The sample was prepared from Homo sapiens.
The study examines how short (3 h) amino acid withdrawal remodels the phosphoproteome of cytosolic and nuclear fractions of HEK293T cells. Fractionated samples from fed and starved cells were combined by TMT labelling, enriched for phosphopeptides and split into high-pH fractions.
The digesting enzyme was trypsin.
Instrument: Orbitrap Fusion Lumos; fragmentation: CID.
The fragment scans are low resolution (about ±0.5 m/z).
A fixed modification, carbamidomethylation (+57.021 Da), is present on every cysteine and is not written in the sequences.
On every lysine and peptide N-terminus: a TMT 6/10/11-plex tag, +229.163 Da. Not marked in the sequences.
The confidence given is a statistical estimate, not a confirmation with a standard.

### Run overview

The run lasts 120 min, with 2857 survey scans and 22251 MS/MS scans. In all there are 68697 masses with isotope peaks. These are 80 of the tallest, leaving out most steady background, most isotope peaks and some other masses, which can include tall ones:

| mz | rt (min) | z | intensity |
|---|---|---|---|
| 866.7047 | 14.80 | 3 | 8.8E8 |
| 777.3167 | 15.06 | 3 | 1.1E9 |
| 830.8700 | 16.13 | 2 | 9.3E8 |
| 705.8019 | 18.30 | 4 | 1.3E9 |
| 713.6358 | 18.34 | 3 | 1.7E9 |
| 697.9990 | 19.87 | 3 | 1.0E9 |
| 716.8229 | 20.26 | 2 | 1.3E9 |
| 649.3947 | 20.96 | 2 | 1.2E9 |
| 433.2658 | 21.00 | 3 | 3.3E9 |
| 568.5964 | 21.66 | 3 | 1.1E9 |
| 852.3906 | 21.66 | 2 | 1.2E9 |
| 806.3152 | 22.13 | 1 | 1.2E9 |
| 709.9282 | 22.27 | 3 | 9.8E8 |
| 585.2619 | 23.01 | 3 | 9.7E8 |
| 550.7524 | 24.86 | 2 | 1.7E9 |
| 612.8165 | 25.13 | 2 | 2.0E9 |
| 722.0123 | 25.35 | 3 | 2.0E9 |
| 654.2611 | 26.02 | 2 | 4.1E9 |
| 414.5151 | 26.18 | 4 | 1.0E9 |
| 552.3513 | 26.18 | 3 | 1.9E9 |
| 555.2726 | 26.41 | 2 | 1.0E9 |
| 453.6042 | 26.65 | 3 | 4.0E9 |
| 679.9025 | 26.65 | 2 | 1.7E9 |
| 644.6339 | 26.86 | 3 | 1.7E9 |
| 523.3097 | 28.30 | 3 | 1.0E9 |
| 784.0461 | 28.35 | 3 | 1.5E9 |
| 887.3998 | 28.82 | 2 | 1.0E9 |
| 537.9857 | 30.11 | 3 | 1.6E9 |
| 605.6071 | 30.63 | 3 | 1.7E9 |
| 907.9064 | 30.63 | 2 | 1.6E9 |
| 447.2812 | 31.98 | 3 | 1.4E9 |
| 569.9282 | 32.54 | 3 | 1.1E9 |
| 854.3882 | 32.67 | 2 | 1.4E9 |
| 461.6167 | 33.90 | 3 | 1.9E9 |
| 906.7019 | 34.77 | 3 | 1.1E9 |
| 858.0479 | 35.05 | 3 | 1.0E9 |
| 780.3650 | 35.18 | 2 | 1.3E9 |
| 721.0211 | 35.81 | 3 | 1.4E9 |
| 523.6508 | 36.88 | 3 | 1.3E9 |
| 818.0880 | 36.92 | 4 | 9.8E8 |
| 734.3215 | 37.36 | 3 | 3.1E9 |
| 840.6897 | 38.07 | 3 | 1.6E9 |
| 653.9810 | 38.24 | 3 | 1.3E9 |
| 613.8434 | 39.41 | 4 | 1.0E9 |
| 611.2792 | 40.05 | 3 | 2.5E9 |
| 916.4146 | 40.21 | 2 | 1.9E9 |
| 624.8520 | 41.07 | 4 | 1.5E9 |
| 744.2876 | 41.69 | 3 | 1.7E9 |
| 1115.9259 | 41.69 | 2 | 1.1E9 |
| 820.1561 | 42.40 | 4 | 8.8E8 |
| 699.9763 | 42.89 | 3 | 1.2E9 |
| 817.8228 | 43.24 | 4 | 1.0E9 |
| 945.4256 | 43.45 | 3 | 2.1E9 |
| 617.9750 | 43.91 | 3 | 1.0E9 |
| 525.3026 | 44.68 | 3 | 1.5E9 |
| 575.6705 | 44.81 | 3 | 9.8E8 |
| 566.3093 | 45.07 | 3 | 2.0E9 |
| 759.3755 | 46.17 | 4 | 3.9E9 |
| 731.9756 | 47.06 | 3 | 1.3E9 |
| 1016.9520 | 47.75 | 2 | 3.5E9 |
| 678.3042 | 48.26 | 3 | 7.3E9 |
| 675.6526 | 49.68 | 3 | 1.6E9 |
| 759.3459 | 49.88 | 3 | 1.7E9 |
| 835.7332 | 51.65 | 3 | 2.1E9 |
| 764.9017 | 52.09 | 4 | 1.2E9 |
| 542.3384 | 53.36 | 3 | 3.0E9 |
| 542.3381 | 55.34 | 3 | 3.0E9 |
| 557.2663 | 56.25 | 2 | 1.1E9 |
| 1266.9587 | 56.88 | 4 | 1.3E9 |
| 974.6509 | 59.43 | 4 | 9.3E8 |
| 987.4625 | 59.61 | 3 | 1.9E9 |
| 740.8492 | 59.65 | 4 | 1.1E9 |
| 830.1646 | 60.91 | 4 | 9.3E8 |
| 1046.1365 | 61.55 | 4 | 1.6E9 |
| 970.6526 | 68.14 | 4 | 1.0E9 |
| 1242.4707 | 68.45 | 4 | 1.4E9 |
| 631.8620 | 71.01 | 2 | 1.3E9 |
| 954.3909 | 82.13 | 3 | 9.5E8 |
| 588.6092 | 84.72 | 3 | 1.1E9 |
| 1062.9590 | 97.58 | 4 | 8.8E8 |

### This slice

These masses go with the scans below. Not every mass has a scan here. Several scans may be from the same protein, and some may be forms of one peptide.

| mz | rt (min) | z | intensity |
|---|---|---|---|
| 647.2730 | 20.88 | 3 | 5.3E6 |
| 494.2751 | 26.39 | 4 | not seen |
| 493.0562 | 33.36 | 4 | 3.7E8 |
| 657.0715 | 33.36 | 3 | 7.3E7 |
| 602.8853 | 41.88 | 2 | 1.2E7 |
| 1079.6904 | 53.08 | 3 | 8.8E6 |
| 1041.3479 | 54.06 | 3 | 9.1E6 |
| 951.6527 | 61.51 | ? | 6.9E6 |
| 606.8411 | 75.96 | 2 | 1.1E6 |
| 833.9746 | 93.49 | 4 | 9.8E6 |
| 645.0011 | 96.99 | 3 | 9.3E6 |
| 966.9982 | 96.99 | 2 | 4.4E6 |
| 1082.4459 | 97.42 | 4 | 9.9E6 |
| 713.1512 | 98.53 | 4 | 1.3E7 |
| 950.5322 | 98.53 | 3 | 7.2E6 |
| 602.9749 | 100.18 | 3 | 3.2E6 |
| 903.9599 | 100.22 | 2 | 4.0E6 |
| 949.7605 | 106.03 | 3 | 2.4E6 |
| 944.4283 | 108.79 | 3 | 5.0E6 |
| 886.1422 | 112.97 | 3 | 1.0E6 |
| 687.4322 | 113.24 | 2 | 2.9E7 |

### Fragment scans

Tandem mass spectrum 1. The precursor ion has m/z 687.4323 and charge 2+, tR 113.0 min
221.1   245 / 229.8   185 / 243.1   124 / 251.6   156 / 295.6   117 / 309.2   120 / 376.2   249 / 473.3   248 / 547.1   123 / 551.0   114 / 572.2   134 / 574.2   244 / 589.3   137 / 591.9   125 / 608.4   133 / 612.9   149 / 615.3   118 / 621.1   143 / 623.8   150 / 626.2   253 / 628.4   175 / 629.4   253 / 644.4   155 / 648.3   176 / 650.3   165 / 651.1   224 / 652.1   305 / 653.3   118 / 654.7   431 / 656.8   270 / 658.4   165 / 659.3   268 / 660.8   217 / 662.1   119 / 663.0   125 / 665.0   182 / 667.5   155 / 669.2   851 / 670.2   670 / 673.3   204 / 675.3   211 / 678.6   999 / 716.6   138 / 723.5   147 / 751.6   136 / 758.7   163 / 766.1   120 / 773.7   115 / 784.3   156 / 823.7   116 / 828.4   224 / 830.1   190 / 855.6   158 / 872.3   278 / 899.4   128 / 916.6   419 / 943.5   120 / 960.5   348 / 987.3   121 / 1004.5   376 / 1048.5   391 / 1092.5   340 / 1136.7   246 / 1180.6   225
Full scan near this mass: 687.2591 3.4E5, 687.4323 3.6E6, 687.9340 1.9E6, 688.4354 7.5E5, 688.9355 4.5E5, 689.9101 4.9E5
Fragment assignments: 376.2 [y1], 572.2 [b3-18], 678.6 [prec-18^2], 899.4 [b6]
Candidate: SLCPLVVK (confidence 45%)

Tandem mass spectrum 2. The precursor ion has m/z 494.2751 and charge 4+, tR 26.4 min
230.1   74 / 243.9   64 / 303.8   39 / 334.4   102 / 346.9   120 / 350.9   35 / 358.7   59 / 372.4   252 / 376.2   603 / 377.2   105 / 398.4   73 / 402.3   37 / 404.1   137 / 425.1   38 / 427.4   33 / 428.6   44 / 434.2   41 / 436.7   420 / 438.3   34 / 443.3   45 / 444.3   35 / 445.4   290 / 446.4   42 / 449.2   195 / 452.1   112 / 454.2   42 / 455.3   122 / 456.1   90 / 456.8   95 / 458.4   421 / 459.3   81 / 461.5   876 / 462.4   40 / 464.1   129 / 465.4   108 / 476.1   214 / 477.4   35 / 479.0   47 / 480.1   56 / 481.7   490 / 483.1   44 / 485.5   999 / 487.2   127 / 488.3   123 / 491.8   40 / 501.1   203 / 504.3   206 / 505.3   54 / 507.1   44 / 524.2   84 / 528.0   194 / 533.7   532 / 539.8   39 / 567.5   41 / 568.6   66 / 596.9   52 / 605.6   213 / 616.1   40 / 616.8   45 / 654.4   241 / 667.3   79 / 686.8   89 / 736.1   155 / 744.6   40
Fragment assignments: 334.4 [y3^2], 372.4 [b2^2], 376.2 [y1], 377.2 [y1+i], 436.7 [b7^3], 455.3 [b4-98^2], 458.4 [b8-98^3], 504.3 [y2], 505.3 [y2+i], 533.7 [b9^3], 605.6 [b7-98^2], 654.4 [b7^2], 667.3 [y3], 686.8 [b8-98^2], 736.1 [b8^2]
Candidate: KRPS[Phospho]EGNYQK (confidence 99%)

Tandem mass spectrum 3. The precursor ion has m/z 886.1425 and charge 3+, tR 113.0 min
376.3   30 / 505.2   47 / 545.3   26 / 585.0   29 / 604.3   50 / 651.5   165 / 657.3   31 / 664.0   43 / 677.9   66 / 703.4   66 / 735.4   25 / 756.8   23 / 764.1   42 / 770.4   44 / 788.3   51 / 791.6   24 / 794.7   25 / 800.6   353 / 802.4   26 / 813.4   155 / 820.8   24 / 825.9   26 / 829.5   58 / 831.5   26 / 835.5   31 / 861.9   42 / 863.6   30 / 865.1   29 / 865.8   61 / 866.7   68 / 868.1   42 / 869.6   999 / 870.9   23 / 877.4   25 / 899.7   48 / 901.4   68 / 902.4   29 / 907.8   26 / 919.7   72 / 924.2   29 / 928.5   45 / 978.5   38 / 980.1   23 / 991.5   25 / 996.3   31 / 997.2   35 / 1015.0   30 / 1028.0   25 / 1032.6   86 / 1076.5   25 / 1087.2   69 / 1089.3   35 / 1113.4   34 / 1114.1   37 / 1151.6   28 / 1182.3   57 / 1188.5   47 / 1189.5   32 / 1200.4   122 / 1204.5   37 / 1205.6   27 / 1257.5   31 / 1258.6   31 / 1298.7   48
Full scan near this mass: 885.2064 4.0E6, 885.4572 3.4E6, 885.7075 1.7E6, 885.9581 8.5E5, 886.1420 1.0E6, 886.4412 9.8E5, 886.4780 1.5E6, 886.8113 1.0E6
Fragment assignments: 376.3 [y1], 505.2 [y2], 651.5 [y10^2], 677.9 [b12-98^2], 703.4 [y4], 770.4 [b6-18], 802.4 [y5], 813.4 [y13^2], 829.5 [y14-98^2], 835.5 [b15-98^2], 869.6 [y14-18^2], 901.4 [b7], 902.4 [b7+i], 1032.6 [b8], 1114.1 [y19^2], 1204.5 [y9], 1205.6 [y9+i]
Candidate: ISSSLAIMGVS[Phospho]PPMSSVVVEK (confidence 95%)

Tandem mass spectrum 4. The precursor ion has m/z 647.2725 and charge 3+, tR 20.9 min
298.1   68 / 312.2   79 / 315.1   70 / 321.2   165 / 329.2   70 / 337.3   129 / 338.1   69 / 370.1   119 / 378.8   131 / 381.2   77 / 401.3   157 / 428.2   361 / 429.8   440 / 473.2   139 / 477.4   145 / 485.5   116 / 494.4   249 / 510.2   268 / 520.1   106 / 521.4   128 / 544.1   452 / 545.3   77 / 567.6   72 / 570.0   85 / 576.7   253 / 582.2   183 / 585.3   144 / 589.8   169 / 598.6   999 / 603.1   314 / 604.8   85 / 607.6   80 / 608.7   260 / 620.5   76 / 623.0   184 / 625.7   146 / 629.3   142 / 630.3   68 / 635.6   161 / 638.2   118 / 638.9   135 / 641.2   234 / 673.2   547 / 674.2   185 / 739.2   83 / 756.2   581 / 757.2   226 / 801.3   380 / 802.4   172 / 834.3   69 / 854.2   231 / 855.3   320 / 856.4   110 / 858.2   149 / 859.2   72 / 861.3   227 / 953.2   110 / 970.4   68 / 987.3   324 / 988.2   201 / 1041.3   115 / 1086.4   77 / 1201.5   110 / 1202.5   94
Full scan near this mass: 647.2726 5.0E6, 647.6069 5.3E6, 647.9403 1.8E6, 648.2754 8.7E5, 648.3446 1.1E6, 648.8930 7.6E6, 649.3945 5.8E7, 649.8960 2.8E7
Fragment assignments: 312.2 [y2], 321.2 [y5-98^2], 370.1 [y5^2], 381.2 [y3-98], 429.8 [b6^2], 473.2 [b2], 477.4 [y7^2], 494.4 [b7^2], 521.4 [y9-98^2], 544.1 [b3 or b8^2], 585.3 [y10-98^2], 673.2 [b4], 674.2 [b4+i], 739.2 [y5], 756.2 [y6-98], 757.2 [y6-98+i], 801.3 [b5], 802.4 [b5+i], 834.3 [b13-98^2], 854.2 [y6], 855.3 [y7-98], 856.4 [y7-98+i], 858.2 [b6], 859.2 [b6+i], 953.2 [y7], 970.4 [b7-17], 987.3 [b7], 988.2 [b7+i], 1041.3 [y9-98], 1086.4 [b8], 1201.5 [b9], 1202.5 [b9+i]
Candidate: ENAEQGEVDMES[Phospho]HR (confidence 99%)

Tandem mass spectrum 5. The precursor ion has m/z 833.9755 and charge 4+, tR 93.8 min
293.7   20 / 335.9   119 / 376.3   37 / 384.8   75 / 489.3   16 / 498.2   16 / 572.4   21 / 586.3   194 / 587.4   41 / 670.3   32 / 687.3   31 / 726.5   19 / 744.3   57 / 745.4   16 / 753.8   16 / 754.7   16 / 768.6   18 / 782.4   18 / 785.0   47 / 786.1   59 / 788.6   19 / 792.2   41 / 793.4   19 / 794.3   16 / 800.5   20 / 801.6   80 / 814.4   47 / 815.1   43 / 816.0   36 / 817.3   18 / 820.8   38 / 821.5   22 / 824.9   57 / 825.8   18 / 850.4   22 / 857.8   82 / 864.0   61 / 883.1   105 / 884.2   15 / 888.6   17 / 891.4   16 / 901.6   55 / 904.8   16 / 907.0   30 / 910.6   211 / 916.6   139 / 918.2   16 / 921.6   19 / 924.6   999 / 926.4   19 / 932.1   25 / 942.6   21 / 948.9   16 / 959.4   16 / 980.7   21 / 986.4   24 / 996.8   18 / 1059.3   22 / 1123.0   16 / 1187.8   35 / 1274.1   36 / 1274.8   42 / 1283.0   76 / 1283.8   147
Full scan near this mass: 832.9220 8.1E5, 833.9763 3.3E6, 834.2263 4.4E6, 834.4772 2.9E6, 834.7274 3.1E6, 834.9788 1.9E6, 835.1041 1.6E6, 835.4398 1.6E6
Fragment assignments: 335.9 [b2-98^2], 376.3 [y1], 586.3 [y3], 687.3 [y4], 744.3 [y5], 745.4 [y5+i], 857.8 [b19-18^3], 883.1 [b20^3], 916.6 [b21^3 or y23^3], 1059.3 [b14^2], 1187.8 [b17^2]
Candidate: KT[Phospho]PEVVQSTRPIIEGSISQGTPIK (confidence 75%); alternatively KTPEVVQSTRPIIEGS[Phospho]ISQGTPIK (confidence 10%); alternatively KTPEVVQS[Phospho]TRPIIEGSISQGTPIK (confidence 5%)
These differ only in where the modification sits.

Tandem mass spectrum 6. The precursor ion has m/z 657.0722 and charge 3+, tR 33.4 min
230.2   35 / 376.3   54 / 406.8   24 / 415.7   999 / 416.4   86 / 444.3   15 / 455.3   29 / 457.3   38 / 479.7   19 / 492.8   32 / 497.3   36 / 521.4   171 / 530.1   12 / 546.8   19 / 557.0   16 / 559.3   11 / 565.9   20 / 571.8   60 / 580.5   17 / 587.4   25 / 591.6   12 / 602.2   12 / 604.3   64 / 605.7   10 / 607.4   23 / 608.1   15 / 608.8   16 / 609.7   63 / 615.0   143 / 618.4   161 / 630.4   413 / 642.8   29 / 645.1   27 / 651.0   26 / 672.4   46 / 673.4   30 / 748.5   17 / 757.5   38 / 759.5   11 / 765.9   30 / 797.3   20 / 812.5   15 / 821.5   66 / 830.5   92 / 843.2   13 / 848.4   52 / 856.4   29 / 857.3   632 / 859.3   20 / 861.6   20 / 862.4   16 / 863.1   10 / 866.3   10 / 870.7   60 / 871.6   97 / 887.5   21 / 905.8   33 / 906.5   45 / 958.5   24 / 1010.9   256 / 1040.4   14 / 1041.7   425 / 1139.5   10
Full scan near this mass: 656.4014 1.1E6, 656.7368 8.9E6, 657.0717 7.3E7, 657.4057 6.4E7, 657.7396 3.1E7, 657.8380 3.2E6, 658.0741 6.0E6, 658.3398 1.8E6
Fragment assignments: 376.3 [y1], 415.7 [y3^2], 457.3 [y4-98^2], 492.8 [y5-98^2], 521.4 [b7-98^2], 587.4 [b1], 607.4 [y8-98^2], 630.4 [a2], 642.8 [y9-98^2], 830.5 [y3], 887.5 [b5], 958.5 [b6], 1041.7 [b7-98]
Candidate: KATGAAT[Phospho]PKK (confidence 99%)

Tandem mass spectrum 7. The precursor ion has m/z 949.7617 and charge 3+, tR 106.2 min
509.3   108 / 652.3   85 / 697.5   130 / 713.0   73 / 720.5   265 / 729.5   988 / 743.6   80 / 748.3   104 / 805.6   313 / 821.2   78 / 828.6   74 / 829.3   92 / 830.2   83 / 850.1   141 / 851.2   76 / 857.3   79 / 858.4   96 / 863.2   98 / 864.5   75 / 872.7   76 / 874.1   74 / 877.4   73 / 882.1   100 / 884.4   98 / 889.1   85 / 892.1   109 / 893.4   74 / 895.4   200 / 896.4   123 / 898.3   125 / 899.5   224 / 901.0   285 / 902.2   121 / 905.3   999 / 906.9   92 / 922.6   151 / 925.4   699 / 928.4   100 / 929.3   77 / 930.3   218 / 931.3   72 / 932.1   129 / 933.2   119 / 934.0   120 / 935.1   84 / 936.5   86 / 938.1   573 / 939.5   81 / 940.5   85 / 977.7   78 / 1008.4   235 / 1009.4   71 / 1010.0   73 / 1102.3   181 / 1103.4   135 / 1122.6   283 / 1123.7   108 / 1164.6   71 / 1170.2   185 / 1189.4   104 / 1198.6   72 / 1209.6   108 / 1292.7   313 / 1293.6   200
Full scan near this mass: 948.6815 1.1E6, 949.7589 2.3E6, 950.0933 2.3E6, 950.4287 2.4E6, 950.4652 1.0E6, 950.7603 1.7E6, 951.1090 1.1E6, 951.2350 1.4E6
Fragment assignments: 652.3 [y15^2], 729.5 [y17^2], 748.3 [b4], 863.2 [y19^2], 864.5 [b14-18^2], 877.4 [b5-18], 895.4 [b5], 896.4 [b5+i], 898.3 [y10], 1008.4 [b6], 1009.4 [b6+i], 1102.3 [y12], 1103.4 [y12+i], 1122.6 [b7 or y24-98^2], 1170.2 [b21^2], 1189.4 [y13], 1198.6 [b22^2], 1209.6 [b8], 1292.7 [b9-98], 1293.6 [b9-98+i]
Candidate: YIELFLNST[Phospho]PGGGSGM[Oxidation]GGSGMGGYGR (confidence 55%); alternatively YIELFLNST[Phospho]PGGGSGMGGSGM[Oxidation]GGYGR (confidence 25%); alternatively YIELFLNS[Phospho]TPGGGSGMGGSGM[Oxidation]GGYGR (confidence 5%)
These differ only in where the modification sits.

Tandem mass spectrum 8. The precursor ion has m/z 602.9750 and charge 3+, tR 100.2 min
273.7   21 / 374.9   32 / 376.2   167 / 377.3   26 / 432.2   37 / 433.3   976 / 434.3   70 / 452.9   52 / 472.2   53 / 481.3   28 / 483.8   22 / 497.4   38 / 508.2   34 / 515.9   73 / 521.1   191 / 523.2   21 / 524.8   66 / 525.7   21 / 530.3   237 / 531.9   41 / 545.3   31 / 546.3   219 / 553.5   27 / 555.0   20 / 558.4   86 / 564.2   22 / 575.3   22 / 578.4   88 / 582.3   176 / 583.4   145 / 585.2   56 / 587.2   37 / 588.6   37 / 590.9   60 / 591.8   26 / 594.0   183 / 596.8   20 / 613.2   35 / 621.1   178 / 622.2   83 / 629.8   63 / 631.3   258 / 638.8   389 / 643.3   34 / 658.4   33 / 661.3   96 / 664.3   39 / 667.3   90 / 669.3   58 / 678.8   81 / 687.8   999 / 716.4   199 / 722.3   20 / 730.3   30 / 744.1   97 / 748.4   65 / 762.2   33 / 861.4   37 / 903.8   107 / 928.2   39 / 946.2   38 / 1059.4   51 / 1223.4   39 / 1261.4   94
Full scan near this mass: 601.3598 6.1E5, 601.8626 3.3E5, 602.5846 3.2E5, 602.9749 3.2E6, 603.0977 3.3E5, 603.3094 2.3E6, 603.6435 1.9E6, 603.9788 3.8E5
Fragment assignments: 273.7 [y3^2], 376.2 [y1], 433.3 [y2], 434.3 [y2+i], 481.3 [b7-98^2], 508.2 [b2], 521.1 [b7-18^2], 523.2 [y8^2], 524.8 [b8-98^2], 530.3 [b7^2], 546.3 [y3], 582.3 [b9-98^2], 631.3 [b9^2], 638.8 [b10-98^2], 643.3 [y4-18], 661.3 [y4], 664.3 [b4-98], 667.3 [b11-98^2 or y11-98^2], 678.8 [b10-18^2], 687.8 [b10^2], 730.3 [y5-18], 748.4 [y5], 762.2 [b4], 946.2 [b6], 1059.4 [b7], 1261.4 [b9]
Candidate: FMSS[Phospho]PSLSDLGK (confidence 65%); alternatively FMS[Phospho]SPSLSDLGK (confidence 30%)
These differ only in where the modification sits.

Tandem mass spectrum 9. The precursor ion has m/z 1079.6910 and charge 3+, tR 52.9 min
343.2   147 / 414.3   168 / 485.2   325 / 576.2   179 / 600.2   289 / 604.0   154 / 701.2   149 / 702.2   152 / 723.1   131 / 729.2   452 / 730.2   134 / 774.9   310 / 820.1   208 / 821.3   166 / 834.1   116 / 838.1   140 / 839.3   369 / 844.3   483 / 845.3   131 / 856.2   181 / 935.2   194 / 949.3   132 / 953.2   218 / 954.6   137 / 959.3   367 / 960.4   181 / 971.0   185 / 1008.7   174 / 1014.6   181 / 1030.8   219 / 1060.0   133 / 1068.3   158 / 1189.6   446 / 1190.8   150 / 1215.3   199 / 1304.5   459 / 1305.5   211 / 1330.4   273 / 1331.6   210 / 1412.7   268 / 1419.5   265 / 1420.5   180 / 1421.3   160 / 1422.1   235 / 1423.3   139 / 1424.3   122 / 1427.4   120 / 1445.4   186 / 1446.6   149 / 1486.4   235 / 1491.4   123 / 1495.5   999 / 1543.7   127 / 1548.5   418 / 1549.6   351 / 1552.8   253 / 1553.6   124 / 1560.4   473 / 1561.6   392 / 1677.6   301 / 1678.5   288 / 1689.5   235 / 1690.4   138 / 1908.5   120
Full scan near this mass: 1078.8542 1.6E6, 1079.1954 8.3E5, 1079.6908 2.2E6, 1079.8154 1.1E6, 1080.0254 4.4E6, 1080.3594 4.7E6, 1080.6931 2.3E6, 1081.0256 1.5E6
Fragment assignments: 343.2 [b1], 414.3 [b2], 485.2 [b3], 600.2 [b4], 723.1 [y6-18], 729.2 [b5], 730.2 [b5+i], 774.9 [b12^2], 838.1 [y7-18], 839.3 [b13^2], 844.3 [b6], 845.3 [b6+i], 856.2 [y7], 953.2 [y8-18], 954.6 [b15^2], 959.3 [b7], 960.4 [b7+i], 971.0 [y8], 1068.3 [y9-18], 1189.6 [b9], 1215.3 [y10], 1304.5 [b10], 1305.5 [b10+i], 1330.4 [y11], 1331.6 [y11+i], 1419.5 [b11], 1420.5 [b11+i], 1427.4 [y12-18], 1445.4 [y12], 1446.6 [y12+i], 1543.7 [b25-18^2], 1548.5 [b12], 1549.6 [b12+i], 1552.8 [b25^2], 1560.4 [y13], 1561.6 [y13+i], 1677.6 [b13], 1678.5 [b13+i], 1689.5 [y14], 1690.4 [y14+i]
Candidate: LAADEDDDDDDEEDDDEDDDDDDFDD (confidence 99%)

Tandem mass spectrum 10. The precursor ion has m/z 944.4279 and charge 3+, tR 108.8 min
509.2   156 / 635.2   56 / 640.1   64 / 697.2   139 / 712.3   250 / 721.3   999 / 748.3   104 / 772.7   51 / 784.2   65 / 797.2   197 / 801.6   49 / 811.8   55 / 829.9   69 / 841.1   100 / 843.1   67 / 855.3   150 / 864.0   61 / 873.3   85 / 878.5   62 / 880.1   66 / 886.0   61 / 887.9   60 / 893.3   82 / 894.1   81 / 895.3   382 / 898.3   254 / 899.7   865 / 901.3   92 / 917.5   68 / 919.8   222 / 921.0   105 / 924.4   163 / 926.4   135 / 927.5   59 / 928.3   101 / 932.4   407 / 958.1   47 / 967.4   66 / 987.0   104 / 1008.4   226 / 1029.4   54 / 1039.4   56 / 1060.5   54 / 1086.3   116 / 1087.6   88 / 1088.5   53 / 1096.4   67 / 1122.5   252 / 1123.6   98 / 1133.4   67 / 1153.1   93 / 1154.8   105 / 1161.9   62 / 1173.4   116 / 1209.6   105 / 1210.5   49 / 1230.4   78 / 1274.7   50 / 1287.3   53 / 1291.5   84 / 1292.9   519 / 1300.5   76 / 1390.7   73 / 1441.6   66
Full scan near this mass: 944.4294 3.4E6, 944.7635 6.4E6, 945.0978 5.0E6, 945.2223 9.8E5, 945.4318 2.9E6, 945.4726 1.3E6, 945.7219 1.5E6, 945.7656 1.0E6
Fragment assignments: 509.2 [y5], 635.2 [b3], 640.1 [y6], 697.2 [y7], 712.3 [y17-18^2], 721.3 [y17^2], 748.3 [b4], 784.2 [y8], 811.8 [y18^2], 829.9 [b13^2], 841.1 [y9], 855.3 [y19^2], 873.3 [b14^2], 895.3 [b5], 898.3 [y10], 919.8 [y21-98^2], 967.4 [b16^2], 987.0 [b17-18^2], 1008.4 [b6], 1029.4 [y11], 1086.3 [y12], 1087.6 [b20-18^2], 1096.4 [b20^2], 1122.5 [b7], 1123.6 [b7+i], 1153.1 [b21-18^2], 1161.9 [b21^2], 1173.4 [y13], 1209.6 [b8], 1210.5 [b8+i], 1230.4 [y14], 1287.3 [y15], 1291.5 [b24-18^2], 1300.5 [b24^2], 1390.7 [b9], 1441.6 [y17]
Candidate: YIELFLNST[Phospho]PGGGSGMGGSGMGGYGR (confidence 90%); alternatively YIELFLNS[Phospho]TPGGGSGMGGSGMGGYGR (confidence 10%)
These differ only in where the modification sits.

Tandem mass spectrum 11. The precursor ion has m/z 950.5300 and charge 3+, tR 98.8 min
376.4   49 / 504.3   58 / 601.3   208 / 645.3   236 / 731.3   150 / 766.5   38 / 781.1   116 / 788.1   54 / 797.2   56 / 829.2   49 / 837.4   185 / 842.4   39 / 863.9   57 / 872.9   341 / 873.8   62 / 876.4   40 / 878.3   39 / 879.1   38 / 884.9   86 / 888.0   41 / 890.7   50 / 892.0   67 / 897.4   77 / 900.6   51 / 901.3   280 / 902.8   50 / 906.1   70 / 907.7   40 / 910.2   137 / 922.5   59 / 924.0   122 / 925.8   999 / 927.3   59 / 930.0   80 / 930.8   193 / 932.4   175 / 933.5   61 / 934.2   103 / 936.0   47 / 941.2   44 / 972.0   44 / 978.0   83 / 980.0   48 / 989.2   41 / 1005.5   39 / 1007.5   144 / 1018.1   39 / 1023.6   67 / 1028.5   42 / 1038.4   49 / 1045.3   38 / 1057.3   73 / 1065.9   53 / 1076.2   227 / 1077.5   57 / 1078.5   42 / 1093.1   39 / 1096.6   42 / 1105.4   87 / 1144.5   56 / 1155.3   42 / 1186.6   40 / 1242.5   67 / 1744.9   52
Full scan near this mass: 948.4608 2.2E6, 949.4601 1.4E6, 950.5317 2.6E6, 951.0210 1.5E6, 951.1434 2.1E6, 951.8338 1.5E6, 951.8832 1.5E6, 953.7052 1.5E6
Fragment assignments: 376.4 [y1], 601.3 [y3], 645.3 [y9^2 or b7^2], 731.3 [b9^2], 781.1 [y12^2 or b10^2], 837.4 [b11^2], 872.9 [b12^2], 902.8 [y14^2], 978.0 [b14^2], 1007.5 [y7-98], 1076.2 [b16-98^2], 1105.4 [y7], 1744.9 [b12]
Candidate: NFTKPQDGDVIAPLIT[Phospho]PQK (confidence 99%)

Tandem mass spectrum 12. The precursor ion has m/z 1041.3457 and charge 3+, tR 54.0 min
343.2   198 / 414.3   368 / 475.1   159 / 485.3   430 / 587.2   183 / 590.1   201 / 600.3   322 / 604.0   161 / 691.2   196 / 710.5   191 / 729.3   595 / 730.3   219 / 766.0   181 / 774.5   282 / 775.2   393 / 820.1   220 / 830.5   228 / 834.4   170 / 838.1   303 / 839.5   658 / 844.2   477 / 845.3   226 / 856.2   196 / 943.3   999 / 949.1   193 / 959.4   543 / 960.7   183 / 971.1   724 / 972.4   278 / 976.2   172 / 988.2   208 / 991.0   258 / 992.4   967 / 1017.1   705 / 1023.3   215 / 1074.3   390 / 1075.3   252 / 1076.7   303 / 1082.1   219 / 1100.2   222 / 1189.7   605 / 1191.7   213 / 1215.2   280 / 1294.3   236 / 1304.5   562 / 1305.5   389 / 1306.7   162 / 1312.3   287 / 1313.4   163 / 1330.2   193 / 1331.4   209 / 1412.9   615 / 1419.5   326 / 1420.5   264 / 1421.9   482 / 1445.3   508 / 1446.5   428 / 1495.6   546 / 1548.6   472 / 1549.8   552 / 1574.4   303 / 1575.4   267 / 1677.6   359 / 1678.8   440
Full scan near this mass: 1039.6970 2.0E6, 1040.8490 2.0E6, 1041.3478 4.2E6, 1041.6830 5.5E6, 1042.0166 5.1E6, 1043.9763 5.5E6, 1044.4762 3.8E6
Relative to scan 9, this peptide measures about 115.04 Da lighter. Shared peaks include that scan's b6, b7, b10, b11, b12, b12^2, b13 and b13^2. Moved by the same mass: that scan's b9 to 1074.3 (b8 here), y8 to 856.2 (y7 here), y10 to 1100.2 (y9 here), y11 to 1215.2 (y10 here), y12 to 1330.2 (y11 here).
Fragment assignments: 343.2 [b1], 414.3 [b2], 485.3 [b3], 600.3 [b4], 710.5 [b11^2], 729.3 [b5], 730.3 [b5+i], 766.0 [b12-18^2], 775.2 [b12^2], 830.5 [b13-18^2], 839.5 [b13^2], 844.2 [b6], 845.3 [b6+i], 856.2 [y7], 959.4 [b7], 971.1 [y8], 1074.3 [b8], 1075.3 [b8+i], 1076.7 [b17^2], 1100.2 [y9], 1191.7 [b19^2], 1215.2 [y10], 1304.5 [b10], 1305.5 [b10+i], 1312.3 [y11-18], 1313.4 [y11-18+i], 1330.2 [y11], 1419.5 [b11], 1420.5 [b11+i], 1421.9 [b23^2], 1445.3 [y12], 1446.5 [y12+i], 1548.6 [b12], 1549.8 [b12+i], 1574.4 [y13], 1575.4 [y13+i], 1677.6 [b13]
Candidate: LAADEDDDDDDEEDDDEDDDDDDFD (confidence 99%)

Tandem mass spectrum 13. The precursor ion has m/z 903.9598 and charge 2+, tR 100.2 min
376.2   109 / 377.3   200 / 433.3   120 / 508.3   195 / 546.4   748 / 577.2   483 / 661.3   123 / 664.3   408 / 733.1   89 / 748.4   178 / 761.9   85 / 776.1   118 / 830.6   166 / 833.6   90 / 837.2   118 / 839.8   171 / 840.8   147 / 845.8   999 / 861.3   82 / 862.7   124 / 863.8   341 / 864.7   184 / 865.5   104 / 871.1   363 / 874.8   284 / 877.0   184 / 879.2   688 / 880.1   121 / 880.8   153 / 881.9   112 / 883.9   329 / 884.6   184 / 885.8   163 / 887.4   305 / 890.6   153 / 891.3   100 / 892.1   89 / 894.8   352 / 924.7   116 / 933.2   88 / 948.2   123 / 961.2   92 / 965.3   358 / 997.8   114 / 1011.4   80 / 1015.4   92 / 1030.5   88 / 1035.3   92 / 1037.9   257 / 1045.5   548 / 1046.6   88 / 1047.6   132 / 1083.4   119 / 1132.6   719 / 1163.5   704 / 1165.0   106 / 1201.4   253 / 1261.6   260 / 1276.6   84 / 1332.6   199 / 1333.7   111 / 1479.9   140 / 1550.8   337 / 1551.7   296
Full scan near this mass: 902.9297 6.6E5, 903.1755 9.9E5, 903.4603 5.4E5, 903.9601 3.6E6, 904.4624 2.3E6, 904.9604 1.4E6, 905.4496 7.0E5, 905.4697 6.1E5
Fragment assignments: 376.2 [y1], 377.3 [b1], 433.3 [y2], 508.3 [b2], 546.4 [y3], 577.2 [b3-98], 661.3 [y4], 664.3 [b4-98], 748.4 [y5], 894.8 [prec-18^2], 1045.5 [y8], 1046.6 [y8+i], 1132.6 [y9], 1163.5 [b9-98], 1261.6 [b9], 1276.6 [b10-98], 1332.6 [y11-98]
Candidate: FMS[Phospho]SPSLSDLGK (confidence 60%); alternatively FMSS[Phospho]PSLSDLGK (confidence 35%)
These differ only in where the modification sits.

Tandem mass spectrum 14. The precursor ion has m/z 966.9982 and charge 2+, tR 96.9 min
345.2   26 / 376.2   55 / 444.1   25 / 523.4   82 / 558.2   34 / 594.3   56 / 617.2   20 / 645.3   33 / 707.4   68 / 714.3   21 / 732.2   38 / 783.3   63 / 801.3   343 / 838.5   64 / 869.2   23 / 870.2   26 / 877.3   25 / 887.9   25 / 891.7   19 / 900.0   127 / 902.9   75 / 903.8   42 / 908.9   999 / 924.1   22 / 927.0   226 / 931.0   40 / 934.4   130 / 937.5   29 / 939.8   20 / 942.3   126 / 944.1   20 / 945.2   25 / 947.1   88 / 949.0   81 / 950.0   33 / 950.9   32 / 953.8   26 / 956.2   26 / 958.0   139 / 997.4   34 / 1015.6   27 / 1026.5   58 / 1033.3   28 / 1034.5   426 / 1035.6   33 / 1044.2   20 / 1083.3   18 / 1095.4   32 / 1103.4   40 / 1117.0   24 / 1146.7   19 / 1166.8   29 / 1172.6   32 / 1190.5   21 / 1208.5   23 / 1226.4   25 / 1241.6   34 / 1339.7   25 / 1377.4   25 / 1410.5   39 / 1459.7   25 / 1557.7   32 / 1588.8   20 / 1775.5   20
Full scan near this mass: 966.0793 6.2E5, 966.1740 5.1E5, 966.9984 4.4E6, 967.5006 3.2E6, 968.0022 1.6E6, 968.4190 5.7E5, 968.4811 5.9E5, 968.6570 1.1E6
Fragment assignments: 345.2 [b1], 376.2 [y1], 444.1 [b2], 523.4 [y2], 558.2 [b3], 594.3 [y3], 645.3 [b4], 707.4 [y4], 714.3 [b5-18], 732.2 [b5], 801.3 [b6-98], 838.5 [y5], 937.5 [y6], 958.0 [prec-18^2], 997.4 [b8-98], 1034.5 [y7], 1035.6 [y7+i], 1095.4 [b8], 1190.5 [y9-98], 1208.5 [b9-18], 1226.4 [b9], 1241.6 [b10-98], 1339.7 [b10], 1410.5 [b11], 1459.7 [b12-98], 1557.7 [b12]
Candidate: DVNSSS[Phospho]PVMLAFK (confidence 95%)

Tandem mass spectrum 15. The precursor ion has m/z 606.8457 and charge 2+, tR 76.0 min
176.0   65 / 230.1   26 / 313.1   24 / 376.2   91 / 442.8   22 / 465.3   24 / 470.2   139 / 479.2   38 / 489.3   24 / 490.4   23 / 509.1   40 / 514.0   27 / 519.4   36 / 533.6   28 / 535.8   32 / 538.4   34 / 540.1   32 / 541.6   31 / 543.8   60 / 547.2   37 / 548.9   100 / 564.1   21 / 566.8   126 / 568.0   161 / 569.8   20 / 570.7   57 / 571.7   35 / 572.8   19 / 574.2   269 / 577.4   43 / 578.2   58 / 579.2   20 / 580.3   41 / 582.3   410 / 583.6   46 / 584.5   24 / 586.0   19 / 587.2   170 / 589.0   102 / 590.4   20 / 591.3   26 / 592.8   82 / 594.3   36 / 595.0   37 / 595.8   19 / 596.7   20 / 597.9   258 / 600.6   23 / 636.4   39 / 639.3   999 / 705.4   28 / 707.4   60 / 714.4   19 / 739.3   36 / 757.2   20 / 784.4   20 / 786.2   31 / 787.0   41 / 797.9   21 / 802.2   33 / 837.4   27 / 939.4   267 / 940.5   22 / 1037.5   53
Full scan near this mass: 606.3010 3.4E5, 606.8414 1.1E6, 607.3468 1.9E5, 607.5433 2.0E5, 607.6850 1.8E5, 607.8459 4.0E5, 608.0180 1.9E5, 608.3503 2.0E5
Fragment assignments: none
Candidate: not identified

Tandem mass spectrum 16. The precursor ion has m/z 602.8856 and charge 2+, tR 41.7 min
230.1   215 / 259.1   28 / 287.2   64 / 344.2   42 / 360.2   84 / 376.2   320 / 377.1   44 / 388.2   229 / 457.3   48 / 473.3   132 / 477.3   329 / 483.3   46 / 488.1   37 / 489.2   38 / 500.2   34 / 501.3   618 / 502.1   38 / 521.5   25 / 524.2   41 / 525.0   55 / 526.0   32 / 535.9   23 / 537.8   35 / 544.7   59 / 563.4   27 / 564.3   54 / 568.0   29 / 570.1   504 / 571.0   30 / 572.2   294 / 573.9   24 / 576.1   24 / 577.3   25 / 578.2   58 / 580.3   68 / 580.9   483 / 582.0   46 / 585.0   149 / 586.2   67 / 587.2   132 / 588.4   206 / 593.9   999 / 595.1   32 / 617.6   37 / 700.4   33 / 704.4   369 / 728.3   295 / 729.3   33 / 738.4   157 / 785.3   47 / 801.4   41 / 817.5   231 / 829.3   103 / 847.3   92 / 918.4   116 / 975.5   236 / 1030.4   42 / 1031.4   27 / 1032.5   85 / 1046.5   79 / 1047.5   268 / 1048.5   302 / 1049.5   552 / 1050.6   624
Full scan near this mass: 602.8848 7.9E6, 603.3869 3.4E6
Fragment assignments: 259.1 [a1], 287.2 [b1], 360.2 [a2], 376.2 [y1], 377.1 [y1+i], 388.2 [b2], 473.3 [a3], 477.3 [y2], 483.3 [b3-18], 501.3 [b3], 502.1 [b3+i], 587.2 [y3-18], 588.4 [y3-17], 593.9 [prec-18^2], 700.4 [a5], 704.4 [y4], 728.3 [b5], 729.3 [b5+i], 801.4 [a6], 817.5 [y5], 829.3 [b6], 918.4 [y6]
Candidate: GTLVQTK (confidence 60%)

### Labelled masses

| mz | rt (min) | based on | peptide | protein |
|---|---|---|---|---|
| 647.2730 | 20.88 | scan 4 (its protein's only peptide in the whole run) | ENAEQGEVDMES[Phospho]HR | CD99 (rests on one peptide) |
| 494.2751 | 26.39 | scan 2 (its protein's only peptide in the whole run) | KRPS[Phospho]EGNYQK | FBXW11 (rests on one peptide) |
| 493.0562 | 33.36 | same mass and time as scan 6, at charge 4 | KATGAAT[Phospho]PKK | H1-4 |
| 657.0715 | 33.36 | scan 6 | KATGAAT[Phospho]PKK | H1-4 |
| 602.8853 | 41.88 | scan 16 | GTLVQTK (uncertain) | H1-4 (or a close relative), if the peptide is right |
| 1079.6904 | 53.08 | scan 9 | LAADEDDDDDDEEDDDEDDDDDDFDD | NPM1 |
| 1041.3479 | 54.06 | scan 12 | LAADEDDDDDDEEDDDEDDDDDDFD | NPM1 |
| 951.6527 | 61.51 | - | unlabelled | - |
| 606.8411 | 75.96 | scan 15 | unlabelled | - |
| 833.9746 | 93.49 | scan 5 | KT[Phospho]PEVVQSTRPIIEGSISQGTPIK (site uncertain) | NCOR1 |
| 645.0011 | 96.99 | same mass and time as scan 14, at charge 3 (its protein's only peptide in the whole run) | DVNSSS[Phospho]PVMLAFK | TSNAX (rests on one peptide) |
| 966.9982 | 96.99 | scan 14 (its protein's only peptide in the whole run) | DVNSSS[Phospho]PVMLAFK | TSNAX (rests on one peptide) |
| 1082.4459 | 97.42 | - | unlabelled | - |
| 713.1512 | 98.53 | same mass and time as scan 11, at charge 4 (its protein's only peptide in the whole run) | NFTKPQDGDVIAPLIT[Phospho]PQK | SAMHD1 (rests on one peptide) |
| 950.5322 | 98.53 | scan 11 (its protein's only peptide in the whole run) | NFTKPQDGDVIAPLIT[Phospho]PQK | SAMHD1 (rests on one peptide) |
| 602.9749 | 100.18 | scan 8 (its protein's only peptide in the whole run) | FMSS[Phospho]PSLSDLGK (site uncertain) | PRR5 (rests on one peptide) |
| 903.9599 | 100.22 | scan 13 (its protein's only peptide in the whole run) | FMS[Phospho]SPSLSDLGK (site uncertain) | PRR5 (rests on one peptide) |
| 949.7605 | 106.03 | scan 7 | YIELFLNST[Phospho]PGGGSGM[Oxidation]GGSGMGGYGR (site uncertain) | HNRNPH3 |
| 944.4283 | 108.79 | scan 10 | YIELFLNST[Phospho]PGGGSGMGGSGMGGYGR (site uncertain) | HNRNPH3 |
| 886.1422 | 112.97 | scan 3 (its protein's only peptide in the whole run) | ISSSLAIMGVS[Phospho]PPMSSVVVEK | POC5 (rests on one peptide) |
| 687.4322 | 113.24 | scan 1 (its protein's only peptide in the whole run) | SLCPLVVK (only a guess) | ZCCHC18, if the peptide is right (rests on one peptide) |

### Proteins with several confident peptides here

- Scans 9 and 12: 2 peptides of Nucleophosmin (NPM1, P06748). These scans cover residues 158-183 of its 294 residues.